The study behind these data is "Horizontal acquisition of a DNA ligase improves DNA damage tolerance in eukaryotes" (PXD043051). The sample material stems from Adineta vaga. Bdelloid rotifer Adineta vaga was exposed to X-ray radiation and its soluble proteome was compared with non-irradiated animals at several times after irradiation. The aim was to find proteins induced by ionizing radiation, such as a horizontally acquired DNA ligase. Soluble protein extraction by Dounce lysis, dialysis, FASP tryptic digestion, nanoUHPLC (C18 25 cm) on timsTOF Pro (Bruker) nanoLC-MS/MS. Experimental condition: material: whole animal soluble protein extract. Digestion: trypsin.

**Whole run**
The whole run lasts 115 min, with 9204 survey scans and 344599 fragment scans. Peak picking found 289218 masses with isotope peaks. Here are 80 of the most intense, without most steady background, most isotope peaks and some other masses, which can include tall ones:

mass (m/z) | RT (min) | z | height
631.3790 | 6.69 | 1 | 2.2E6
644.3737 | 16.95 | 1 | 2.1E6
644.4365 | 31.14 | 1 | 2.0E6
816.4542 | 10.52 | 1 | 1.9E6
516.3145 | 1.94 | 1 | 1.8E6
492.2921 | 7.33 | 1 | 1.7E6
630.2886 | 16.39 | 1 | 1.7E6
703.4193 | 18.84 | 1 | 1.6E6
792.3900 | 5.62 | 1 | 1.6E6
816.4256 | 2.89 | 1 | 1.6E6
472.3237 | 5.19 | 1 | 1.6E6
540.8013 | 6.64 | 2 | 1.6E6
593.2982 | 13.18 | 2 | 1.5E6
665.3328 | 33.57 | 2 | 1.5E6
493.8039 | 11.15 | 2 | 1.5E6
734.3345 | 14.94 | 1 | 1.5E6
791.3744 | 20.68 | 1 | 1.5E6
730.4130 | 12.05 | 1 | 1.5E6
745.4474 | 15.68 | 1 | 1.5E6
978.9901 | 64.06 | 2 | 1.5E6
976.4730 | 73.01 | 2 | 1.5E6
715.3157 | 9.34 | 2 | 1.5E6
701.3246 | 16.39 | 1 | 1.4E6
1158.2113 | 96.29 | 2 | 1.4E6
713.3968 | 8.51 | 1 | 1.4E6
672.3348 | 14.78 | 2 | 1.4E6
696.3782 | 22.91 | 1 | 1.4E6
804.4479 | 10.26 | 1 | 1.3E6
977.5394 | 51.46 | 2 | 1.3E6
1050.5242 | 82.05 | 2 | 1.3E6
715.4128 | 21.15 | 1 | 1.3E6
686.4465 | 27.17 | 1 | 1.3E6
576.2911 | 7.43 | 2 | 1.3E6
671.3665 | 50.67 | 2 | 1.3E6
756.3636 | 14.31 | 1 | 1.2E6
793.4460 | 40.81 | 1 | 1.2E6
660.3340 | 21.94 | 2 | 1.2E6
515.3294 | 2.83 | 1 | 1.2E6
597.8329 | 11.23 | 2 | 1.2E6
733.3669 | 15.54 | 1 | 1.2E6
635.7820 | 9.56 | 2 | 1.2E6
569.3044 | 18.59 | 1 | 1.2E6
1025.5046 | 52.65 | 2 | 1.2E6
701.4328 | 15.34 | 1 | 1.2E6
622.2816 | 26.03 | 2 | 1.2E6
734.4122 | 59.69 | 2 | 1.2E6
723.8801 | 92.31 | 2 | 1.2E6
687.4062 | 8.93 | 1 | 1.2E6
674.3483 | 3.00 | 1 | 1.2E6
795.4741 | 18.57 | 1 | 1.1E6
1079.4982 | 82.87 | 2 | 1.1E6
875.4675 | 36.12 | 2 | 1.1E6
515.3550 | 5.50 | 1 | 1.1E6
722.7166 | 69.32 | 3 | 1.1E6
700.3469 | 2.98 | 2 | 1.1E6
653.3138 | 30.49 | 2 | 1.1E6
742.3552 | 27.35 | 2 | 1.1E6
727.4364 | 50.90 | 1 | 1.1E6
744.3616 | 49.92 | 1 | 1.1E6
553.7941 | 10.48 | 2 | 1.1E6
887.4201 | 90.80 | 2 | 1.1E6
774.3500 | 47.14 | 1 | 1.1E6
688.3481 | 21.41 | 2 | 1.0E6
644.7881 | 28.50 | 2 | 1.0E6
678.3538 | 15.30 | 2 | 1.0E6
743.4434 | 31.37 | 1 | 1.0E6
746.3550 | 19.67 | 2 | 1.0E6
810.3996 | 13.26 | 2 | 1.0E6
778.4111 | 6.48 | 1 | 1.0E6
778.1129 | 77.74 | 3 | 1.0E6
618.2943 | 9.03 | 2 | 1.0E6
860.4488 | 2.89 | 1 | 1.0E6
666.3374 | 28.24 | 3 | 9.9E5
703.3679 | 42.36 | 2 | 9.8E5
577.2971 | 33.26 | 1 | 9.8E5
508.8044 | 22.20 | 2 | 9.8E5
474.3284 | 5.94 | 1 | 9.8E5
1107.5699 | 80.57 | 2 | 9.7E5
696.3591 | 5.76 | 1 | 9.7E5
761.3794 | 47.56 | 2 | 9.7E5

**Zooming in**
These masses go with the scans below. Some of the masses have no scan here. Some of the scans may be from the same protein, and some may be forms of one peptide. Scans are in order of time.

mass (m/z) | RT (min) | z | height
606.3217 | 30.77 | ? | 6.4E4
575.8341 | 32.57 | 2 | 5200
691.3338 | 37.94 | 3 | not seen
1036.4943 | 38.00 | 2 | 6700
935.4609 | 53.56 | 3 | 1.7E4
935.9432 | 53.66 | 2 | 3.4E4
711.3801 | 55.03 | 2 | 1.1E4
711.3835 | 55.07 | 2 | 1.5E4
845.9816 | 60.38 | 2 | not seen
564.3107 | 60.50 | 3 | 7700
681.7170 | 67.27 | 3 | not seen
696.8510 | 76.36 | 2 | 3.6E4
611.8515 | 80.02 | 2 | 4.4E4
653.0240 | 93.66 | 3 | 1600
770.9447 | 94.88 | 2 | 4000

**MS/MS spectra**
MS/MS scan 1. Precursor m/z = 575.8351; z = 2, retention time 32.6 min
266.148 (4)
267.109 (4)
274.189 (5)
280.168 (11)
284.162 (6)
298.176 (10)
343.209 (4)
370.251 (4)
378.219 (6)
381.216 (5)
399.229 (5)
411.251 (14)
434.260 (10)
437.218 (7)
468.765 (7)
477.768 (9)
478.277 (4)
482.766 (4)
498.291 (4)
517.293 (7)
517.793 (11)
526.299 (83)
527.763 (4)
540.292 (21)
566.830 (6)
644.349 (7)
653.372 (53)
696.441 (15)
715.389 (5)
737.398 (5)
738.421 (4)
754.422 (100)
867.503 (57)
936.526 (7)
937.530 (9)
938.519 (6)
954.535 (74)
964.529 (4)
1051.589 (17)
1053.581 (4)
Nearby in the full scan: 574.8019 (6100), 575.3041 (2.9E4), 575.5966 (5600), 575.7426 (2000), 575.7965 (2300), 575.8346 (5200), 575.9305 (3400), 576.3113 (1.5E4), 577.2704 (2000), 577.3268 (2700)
Fragment annotation: y6 (754.422) | y9^2 (526.299) | y8 (954.535) | y7 (867.503) | y5 (653.372) | y4 (540.292) | y9 (1051.589) | y3 (411.251) | y9-NH3^2 (517.793) | internal-PSL-H2O (280.168) | y7^2 (434.260) | internal-PSL (298.176) | y8^2 (477.768) | y8-H2O^2 (468.765) | y9-H2O^2 (517.293) | y8-H2O (936.526) | p-H2O^2 (566.830) | b3 (284.162) | y6-NH3 (737.398) | y2 (274.189) | b3-H2O (266.148) | b5 (498.291) | internal-EH (267.109)
Interpretation: VPSLTIEHVR (prob. 0.99)
Source protein: Uncharacterized protein (EDS130_LOCUS6027, A0A813UD77, Adineta ricciae)

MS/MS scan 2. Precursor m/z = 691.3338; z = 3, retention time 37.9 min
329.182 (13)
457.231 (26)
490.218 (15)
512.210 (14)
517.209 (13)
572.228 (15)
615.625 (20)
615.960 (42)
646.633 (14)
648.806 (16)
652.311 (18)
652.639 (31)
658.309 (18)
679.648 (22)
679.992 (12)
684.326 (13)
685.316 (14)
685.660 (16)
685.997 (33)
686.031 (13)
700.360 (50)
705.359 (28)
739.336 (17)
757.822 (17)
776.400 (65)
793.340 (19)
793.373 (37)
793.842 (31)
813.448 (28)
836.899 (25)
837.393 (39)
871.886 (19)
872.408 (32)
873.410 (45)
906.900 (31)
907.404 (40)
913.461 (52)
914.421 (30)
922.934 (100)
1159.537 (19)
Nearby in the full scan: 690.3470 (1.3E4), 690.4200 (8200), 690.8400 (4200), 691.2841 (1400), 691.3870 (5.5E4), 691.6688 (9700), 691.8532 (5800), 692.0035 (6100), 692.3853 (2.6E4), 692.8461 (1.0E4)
Fragment annotation: y17^2 (922.934) | y7 (776.400) | y8 (873.410) | y17^3 M+1 (615.960) | b17^2 M+1 (907.404) | p-NH3^3 M+1 (685.997) | y16^2 (872.408) | b17^2 (906.900) | y17-NH3^2 (914.421) | y6 (705.359) | y17^3 (615.625) | y12-H2O^2 (658.309) | b7 (739.336) | p-NH3^3 (685.660) | b12^2 (648.806) | p-H2O^3 (685.316) | internal-HEYS (517.209) | b13^2 (684.326) | b3 (329.182)
Interpretation: VQTSGHEYSPIN[Ammonia-loss]AMENAIK (prob. 0.40)
Source protein: R3H domain-containing protein (IZO911_LOCUS25776, A0A818WL05, Adineta steineri), if the peptide is right

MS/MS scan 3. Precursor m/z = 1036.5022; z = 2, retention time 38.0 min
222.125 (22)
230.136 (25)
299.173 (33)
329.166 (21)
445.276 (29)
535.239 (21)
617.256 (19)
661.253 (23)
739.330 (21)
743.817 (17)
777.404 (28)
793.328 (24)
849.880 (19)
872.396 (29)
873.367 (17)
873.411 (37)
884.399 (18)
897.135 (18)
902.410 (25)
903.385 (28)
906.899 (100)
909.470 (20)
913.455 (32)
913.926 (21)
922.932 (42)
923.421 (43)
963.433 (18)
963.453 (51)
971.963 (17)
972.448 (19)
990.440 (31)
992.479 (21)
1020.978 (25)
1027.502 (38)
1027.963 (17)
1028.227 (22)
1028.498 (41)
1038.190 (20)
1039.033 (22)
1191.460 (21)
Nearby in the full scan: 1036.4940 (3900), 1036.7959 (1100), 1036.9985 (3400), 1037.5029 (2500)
Fragment annotation: b17^2 (906.899) | y17^2 (922.932) | p-H2O^2 (1027.502) | y8 (873.411) | internal-NAI (299.173) | y4 (445.276) | y16^2 (872.396) | b8 (902.410) | b7 (739.330) | b10-NH3^2 (535.239) | y17-H2O^2 (913.926) | b18^2 (963.433) | b8-H2O (884.399) | p-NH3^2 (1027.963)
Interpretation: VQTSGHEYSPIN[Ammonia-loss]AMENAIK (prob. 0.35)
Source protein: R3H domain-containing protein (IZO911_LOCUS25776, A0A818WL05, Adineta steineri), if the peptide is right

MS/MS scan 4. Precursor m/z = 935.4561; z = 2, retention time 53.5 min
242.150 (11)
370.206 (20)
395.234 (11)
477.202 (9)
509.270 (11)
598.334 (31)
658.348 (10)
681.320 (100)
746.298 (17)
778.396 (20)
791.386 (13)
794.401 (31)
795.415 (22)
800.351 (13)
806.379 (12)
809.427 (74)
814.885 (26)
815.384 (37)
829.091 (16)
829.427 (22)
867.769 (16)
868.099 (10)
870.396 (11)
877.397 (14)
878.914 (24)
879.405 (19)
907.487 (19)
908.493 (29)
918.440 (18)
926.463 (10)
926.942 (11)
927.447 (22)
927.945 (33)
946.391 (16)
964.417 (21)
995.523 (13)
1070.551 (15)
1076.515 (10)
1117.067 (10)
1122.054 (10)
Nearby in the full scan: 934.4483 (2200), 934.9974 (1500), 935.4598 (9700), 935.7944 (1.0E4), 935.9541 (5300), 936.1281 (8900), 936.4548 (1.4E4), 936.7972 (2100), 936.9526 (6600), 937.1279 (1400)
Fragment annotation: y6 (681.320) | y14^2 M+1 (815.384) | p-NH3^2 M+2 (927.945) | y7 (794.401) | y14^2 (814.885) | y15^2 (878.914) | p-NH3^2 M+1 (927.447) | b3 (370.206) | y8 (907.487) | b8-NH3 (946.391) | y9 (1070.551) | b7 (800.351) | y14-NH3^2 (806.379) | b2 (242.150) | y4 (509.270) | y15-NH3^2 (870.396) | y3 (395.234) | p-NH3^2 (926.942) | p-H2O^2 (926.463) | b9 (1076.515)
Interpretation: IQQNN[Deamidated]SNYLLGDNFTK (prob. 0.40); IQQN[Deamidated]NSNYLLGDNFTK (prob. 0.30); IQQNNSN[Deamidated]YLLGDNFTK (prob. 0.25)
Source protein: Uncharacterized protein (EDS130_LOCUS6027, A0A813UD77, Adineta ricciae)

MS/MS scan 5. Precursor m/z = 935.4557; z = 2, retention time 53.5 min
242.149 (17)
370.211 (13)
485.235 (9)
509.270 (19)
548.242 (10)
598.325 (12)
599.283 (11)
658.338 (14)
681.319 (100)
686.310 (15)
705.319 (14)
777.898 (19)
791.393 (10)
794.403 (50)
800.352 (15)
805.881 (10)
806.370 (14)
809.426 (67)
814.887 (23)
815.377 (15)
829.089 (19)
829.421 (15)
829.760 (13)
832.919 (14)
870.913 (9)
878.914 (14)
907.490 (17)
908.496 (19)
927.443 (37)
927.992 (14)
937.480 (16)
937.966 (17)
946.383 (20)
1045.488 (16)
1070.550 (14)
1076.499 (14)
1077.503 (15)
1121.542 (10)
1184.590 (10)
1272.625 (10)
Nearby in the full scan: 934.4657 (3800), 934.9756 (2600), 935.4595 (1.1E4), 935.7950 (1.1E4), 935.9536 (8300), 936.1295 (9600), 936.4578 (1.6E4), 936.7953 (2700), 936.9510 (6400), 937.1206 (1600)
Fragment annotation: y6 (681.319) | y7 (794.403) | y14^2 (814.887) | b8-NH3 (946.383) | y8 M+1 (908.496) | y4 (509.270) | y8 (907.490) | b2 (242.149) | b6 (686.310) | b7 (800.352) | b9 M+1 (1077.503) | y9 (1070.550) | y15^2 (878.914) | b9 (1076.499) | y14-NH3^2 (806.370) | b3 (370.211) | b5 (599.283) | y14-H2O^2 (805.881) | y10 (1184.590) | b4 (485.235)
Interpretation: IQQN[Deamidated]NSNYLLGDNFTK (prob. 0.95)
Source protein: Uncharacterized protein (EDS130_LOCUS6027, A0A813UD77, Adineta ricciae)

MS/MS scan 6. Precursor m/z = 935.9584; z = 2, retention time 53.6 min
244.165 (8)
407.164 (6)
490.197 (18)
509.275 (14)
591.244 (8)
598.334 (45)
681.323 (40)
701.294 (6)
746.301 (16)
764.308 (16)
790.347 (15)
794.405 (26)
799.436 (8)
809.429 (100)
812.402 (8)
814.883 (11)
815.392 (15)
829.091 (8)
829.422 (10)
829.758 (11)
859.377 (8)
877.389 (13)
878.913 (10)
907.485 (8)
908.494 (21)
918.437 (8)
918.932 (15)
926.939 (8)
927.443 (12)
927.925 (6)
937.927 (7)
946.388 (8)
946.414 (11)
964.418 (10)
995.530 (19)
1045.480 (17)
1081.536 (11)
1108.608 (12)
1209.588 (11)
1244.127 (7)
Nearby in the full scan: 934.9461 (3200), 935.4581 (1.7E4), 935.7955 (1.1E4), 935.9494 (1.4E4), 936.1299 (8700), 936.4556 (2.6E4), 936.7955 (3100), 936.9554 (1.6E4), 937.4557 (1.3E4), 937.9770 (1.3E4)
Fragment annotation: y6 (681.323) | y7 (794.405) | y8 M+1 (908.494) | y4 (509.275) | p-NH3^2 M+1 (927.443) | y14^2 (814.883) | y15^2 (878.913) | p-NH3^2 (926.939) | y8 (907.485) | b8-NH3 (946.388)
Interpretation: IQQN[Deamidated]NSNYLLGDNFTK isolated at M+1 (prob. 0.35); IQQNN[Deamidated]SNYLLGDNFTK isolated at M+1 (prob. 0.30); IQQNNSN[Deamidated]YLLGDNFTK isolated at M+1 (prob. 0.05)
Source protein: Uncharacterized protein (EDS130_LOCUS6027, A0A813UD77, Adineta ricciae), if the peptide is right

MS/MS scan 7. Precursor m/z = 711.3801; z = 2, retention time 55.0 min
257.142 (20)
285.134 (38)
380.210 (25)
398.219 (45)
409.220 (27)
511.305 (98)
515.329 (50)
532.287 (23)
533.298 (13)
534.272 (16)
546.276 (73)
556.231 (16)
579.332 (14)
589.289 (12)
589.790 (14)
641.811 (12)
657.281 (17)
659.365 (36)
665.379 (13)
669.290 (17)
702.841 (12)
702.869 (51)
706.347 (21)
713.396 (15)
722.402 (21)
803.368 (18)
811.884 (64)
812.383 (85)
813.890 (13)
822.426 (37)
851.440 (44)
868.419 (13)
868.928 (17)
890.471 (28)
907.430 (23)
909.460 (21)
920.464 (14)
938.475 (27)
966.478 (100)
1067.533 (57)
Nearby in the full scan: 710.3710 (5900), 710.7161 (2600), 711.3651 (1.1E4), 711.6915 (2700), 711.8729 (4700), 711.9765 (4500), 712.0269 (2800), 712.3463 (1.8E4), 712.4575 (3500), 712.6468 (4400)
Fragment annotation: p-NH3^2 (702.869) | y4 (515.329) | y7 (890.471) | b7 (907.430) | b4 (532.287)
Interpretation: RDFIPYDQLVR (prob. 0.60)
Source protein: a variant or close relative of Xanthine dehydrogenase (EDS130_LOCUS24308, A0A813RVQ0, Adineta ricciae), if the peptide is right

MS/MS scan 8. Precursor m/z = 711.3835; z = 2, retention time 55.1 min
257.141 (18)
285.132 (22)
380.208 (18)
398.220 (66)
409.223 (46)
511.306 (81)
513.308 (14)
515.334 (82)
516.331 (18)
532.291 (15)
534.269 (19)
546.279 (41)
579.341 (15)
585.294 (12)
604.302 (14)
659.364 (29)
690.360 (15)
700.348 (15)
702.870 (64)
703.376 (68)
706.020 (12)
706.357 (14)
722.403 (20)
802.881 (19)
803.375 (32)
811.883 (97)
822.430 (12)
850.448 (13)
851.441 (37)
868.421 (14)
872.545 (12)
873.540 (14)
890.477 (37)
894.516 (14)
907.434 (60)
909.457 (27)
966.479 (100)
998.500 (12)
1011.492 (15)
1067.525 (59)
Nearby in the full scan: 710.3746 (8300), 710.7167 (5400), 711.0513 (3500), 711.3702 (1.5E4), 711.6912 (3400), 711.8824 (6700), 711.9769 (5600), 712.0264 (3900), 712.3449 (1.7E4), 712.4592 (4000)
Fragment annotation: y4 (515.334) | p-NH3^2 M+1 (703.376) | p-NH3^2 (702.870) | b7 (907.434) | y7 (890.477) | b4 (532.291)
Interpretation: RDFIPYDQLVR (prob. 0.60)
Source protein: a variant or close relative of Xanthine dehydrogenase (EDS130_LOCUS24308, A0A813RVQ0, Adineta ricciae), if the peptide is right

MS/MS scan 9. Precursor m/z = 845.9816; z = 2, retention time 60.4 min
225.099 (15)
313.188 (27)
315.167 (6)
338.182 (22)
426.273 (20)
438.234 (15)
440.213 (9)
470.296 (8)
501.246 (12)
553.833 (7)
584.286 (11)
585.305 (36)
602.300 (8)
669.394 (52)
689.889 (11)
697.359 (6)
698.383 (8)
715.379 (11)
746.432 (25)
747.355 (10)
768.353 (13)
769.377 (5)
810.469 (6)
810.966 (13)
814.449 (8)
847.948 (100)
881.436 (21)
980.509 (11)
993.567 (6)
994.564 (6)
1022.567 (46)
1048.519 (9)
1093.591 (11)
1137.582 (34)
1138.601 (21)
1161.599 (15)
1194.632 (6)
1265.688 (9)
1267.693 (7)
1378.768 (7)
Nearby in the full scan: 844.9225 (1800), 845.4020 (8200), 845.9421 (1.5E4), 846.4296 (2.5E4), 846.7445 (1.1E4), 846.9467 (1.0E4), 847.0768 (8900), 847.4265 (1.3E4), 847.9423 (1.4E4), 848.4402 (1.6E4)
Fragment annotation: b6 (669.394) | y9 (1022.567) | y5 (585.305) | y10 (1137.582) | b3 (313.188) | y13^2 (746.432) | b4 (426.273) | y4 (438.234) | y12^2 (689.889) | y11 (1265.688) | internal-DPQV (440.213) | y6 (698.383) | internal-LLKD (470.296) | y12 (1378.768) | b10^2 (553.833) | y14^2 (810.469) | b9 M+1 (994.564) | b9 (993.567)
Interpretation: AQLLKDPQVIFAGYK (prob. 0.99)
Source protein: R3H domain-containing protein (IZO911_LOCUS25776, A0A818WL05, Adineta steineri)

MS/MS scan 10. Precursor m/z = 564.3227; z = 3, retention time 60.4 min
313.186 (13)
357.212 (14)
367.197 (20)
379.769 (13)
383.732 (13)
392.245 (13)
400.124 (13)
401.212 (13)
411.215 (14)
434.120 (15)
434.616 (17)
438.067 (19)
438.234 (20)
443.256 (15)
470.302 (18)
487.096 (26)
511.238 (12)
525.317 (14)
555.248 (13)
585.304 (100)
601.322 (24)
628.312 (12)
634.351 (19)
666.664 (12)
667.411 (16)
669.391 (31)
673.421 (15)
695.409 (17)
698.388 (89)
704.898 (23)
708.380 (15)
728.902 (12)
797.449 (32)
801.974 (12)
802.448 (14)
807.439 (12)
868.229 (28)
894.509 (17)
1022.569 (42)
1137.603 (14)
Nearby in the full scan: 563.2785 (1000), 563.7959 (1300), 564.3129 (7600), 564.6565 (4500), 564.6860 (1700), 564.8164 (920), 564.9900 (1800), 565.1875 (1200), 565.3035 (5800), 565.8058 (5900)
Same neutral mass as scan 9, in a different charge state and at about the same time. The peaks in common include scan 9's b3, b6, y4, y5, y6, y9 and y10.
Fragment annotation: y5 (585.304) | y6 (698.388) | y9 (1022.569) | y7 (797.449) | b6 (669.391) | y4 (438.234) | y3 (367.197) | b8 (894.509) | y10 (1137.603) | internal-LKD (357.212) | b3 (313.186) | b7^2 (383.732)
Interpretation: AQLLKDPQVIFAGYK (prob. 0.99)
Source protein: R3H domain-containing protein (IZO911_LOCUS25776, A0A818WL05, Adineta steineri)

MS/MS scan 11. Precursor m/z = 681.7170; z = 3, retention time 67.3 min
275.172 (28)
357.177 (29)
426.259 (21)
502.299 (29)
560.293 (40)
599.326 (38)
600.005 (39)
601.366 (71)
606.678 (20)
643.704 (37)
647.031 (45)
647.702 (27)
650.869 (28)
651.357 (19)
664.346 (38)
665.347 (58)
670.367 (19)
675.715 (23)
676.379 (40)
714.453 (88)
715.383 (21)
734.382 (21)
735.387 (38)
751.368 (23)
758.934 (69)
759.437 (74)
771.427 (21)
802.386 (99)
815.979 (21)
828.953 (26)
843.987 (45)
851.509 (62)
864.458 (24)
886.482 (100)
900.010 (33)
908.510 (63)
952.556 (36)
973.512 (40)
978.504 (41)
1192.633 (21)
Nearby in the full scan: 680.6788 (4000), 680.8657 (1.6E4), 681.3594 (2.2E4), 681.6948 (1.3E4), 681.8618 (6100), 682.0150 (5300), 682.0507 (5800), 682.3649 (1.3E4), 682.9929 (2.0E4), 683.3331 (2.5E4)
Fragment annotation: y7 (714.453) | y14^2 M+1 (759.437) | y6 (601.366) | y14^2 (758.934) | y17^2 (908.510) | y8 (851.509) | b12^2 (665.347) | y16^2 (843.987) | b9 (978.504) | b6 (664.346) | y18^3 (643.704) | y9 (952.556) | b3 (357.177) | y5 (502.299) | y3 (275.172) | b8 (864.458) | b7 (751.368) | p-H2O^3 (675.715) | b11 (1192.633) | b14^2 (771.427) | y8^2 (426.259)
Interpretation: NLT[Formyl]GLHSLNITHIVNLAGK (prob. 0.90)
Source protein: protein-tyrosine-phosphatase (XAT740_LOCUS20763, A0A814SJW1, Adineta ricciae)

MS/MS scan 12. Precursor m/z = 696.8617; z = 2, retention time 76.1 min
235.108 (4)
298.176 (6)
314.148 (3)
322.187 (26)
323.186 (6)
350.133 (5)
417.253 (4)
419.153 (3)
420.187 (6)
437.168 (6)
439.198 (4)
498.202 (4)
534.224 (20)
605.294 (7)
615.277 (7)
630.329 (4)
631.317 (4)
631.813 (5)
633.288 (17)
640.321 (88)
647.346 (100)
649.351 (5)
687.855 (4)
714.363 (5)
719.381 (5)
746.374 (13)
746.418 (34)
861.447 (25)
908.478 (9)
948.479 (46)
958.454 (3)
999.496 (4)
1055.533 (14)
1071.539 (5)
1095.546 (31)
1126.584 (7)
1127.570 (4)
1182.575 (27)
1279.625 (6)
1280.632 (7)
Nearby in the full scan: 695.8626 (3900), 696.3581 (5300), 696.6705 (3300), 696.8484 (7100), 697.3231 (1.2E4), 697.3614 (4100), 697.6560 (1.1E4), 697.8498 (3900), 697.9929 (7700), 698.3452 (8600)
Fragment annotation: y5 (647.346) | y11^2 (640.321) | y8 (948.479) | y6 (746.418) | y9 (1095.546) | y10 (1182.575) | y2 (322.187) | y7 (861.447) | internal-PSFSDV (633.288) | b7 (746.374) | y11 M+1 (1280.632) | y11 (1279.625) | internal-SFSD (437.168) | y3-NH3 (420.187) | b3 (298.176) | b10 (1071.539) | internal-FSD (350.133) | y11-NH3^2 (631.813) | y11-H2O^2 (631.317) | internal-SF (235.108) | p-H2O^2 (687.855) | y5-NH3 (630.329)
Interpretation: IPSFSDVPIDFR (prob. 0.99)
Source protein: Xanthine dehydrogenase (EDS130_LOCUS24308, A0A813RVQ0, Adineta ricciae)

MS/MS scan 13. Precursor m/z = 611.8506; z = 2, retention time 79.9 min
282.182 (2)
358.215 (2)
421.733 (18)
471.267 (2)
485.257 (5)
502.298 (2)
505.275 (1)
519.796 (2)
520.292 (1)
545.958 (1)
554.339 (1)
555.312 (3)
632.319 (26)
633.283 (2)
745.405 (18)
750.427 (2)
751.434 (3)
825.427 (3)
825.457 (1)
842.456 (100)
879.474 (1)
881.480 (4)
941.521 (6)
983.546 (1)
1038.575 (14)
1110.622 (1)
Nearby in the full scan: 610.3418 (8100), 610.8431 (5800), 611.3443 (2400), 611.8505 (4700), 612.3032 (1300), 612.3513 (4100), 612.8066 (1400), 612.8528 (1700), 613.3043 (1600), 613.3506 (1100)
Fragment annotation: y6 (842.456) | y4 (632.319) | y5 (745.405) | y6^2 (421.733) | y8 (1038.575) | y7 (941.521) | y3 (485.257) | y6-NH3 (825.427) | y9^2 (555.312) | internal-PLF (358.215) | y7^2 (471.267) | y8^2 (519.796) | b3 (282.182) | internal-PVPLF (554.339)
Interpretation: LAPVPLFYFR (prob. 0.85)

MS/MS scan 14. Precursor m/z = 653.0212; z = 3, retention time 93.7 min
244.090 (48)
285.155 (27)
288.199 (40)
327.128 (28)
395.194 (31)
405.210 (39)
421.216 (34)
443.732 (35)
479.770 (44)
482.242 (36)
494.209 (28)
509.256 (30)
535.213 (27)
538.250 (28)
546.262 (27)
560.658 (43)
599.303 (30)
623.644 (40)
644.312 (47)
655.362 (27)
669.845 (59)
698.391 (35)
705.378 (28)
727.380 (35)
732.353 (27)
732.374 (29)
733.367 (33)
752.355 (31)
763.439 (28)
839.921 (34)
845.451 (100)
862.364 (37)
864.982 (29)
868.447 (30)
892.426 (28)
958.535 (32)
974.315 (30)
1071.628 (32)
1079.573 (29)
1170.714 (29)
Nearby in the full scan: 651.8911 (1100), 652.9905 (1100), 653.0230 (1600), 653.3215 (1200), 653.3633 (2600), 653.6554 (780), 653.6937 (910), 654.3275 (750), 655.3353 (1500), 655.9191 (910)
Fragment annotation: none made
Interpretation: unassigned

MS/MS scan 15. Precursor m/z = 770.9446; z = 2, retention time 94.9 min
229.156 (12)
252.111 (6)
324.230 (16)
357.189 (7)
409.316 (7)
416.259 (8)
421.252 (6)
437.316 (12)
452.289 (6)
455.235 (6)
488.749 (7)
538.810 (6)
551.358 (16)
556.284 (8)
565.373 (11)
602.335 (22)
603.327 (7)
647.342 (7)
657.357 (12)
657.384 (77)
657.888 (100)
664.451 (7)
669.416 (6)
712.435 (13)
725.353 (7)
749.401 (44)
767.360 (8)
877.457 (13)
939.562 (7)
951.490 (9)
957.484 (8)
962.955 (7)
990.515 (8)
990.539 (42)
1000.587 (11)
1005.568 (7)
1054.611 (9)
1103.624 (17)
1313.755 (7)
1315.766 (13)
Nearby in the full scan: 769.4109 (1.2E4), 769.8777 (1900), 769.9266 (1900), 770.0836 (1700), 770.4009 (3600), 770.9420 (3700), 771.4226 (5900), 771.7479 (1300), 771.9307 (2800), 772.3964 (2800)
Fragment annotation: y11^2 M+1 (657.888) | y11^2 (657.384) | y6 (749.401) | y8 (990.539) | y5 (602.335) | y9 (1103.624) | internal-LPL (324.230) | b5 (551.358) | y7 (877.457) | internal-LPLI (437.316) | internal-PLILQ (565.373) | y11 (1313.755) | y3-NH3 (357.189) | b6 (664.451) | b8 (939.562) | b4-NH3 (421.252)
Interpretation: NLPLILQFIDQAR (prob. 0.99)
Source protein: protein-tyrosine-phosphatase (XAT740_LOCUS20763, A0A814SJW1, Adineta ricciae)

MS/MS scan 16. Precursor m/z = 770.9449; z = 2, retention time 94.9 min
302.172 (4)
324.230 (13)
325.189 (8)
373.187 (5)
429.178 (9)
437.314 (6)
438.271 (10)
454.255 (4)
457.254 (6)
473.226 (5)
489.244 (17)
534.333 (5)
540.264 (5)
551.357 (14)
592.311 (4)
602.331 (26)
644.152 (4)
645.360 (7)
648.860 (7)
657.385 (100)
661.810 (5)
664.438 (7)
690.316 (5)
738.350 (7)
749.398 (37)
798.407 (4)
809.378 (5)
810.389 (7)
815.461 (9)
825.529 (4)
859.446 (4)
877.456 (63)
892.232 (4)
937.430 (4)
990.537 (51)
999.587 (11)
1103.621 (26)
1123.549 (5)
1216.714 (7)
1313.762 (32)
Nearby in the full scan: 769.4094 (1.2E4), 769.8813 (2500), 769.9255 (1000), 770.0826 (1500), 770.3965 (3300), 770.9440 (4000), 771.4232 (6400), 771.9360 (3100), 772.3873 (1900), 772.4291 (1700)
Same precursor as scan 15 and at about the same time. Shared peaks include scan 15's b6, y5, y6, y7, y8, y9, y11 and y11^2.
Fragment annotation: y11^2 (657.385) | y7 (877.456) | y8 (990.537) | y6 (749.398) | y11 (1313.762) | y9 (1103.621) | y5 (602.331) | y4 (489.244) | b5 (551.357) | internal-LPL (324.230) | b4 (438.271) | b3 (325.189) | y10 (1216.714) | b6 (664.438) | internal-LPLI (437.314) | b5-NH3 (534.333) | y7-H2O (859.446)
Interpretation: NLPLILQFIDQAR (prob. 0.99)
Source protein: protein-tyrosine-phosphatase (XAT740_LOCUS20763, A0A814SJW1, Adineta ricciae)

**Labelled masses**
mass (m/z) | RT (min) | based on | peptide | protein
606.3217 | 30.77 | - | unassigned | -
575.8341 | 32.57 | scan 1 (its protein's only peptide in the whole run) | VPSLTIEHVR | Uncharacterized protein (A0A813UD77) (rests on one peptide)
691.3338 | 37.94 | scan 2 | VQTSGHEYSPIN[Ammonia-loss]AMENAIK (only a guess) | R3H domain-containing protein (A0A818WL05), if the peptide is right
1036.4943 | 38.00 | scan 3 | VQTSGHEYSPIN[Ammonia-loss]AMENAIK (only a guess) | R3H domain-containing protein (A0A818WL05), if the peptide is right
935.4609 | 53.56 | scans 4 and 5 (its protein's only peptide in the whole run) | IQQN[Deamidated]NSNYLLGDNFTK | Uncharacterized protein (A0A813UD77) (rests on one peptide)
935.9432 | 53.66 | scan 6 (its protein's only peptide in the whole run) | IQQN[Deamidated]NSNYLLGDNFTK isolated at M+1 (only a guess) | Uncharacterized protein (A0A813UD77), if the peptide is right (rests on one peptide)
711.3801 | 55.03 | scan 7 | RDFIPYDQLVR (uncertain) | a variant or close relative of Xanthine dehydrogenase (A0A813RVQ0), if the peptide is right
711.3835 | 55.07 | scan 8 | RDFIPYDQLVR (uncertain) | a variant or close relative of Xanthine dehydrogenase (A0A813RVQ0), if the peptide is right
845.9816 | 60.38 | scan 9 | AQLLKDPQVIFAGYK | R3H domain-containing protein (A0A818WL05)
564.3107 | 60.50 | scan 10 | AQLLKDPQVIFAGYK | R3H domain-containing protein (A0A818WL05)
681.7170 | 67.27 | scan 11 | NLT[Formyl]GLHSLNITHIVNLAGK | protein-tyrosine-phosphatase (A0A814SJW1)
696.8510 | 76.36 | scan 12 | IPSFSDVPIDFR | Xanthine dehydrogenase (A0A813RVQ0)
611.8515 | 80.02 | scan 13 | LAPVPLFYFR | -
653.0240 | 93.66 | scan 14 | unassigned | -
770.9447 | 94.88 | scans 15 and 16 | NLPLILQFIDQAR | protein-tyrosine-phosphatase (A0A814SJW1)

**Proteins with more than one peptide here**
- Scans 1, 4 and 5: 2 peptides of Uncharacterized protein (EDS130_LOCUS6027, A0A813UD77, Adineta ricciae). These scans cover residues 62-71 and 222-237 of its 289 residues. Scan 6 may belong here too.
- Scans 11, 15 and 16: 2 peptides of protein-tyrosine-phosphatase (XAT740_LOCUS20763, A0A814SJW1, Adineta ricciae). These scans cover residues 34-52 and 78-90 of its 166 residues.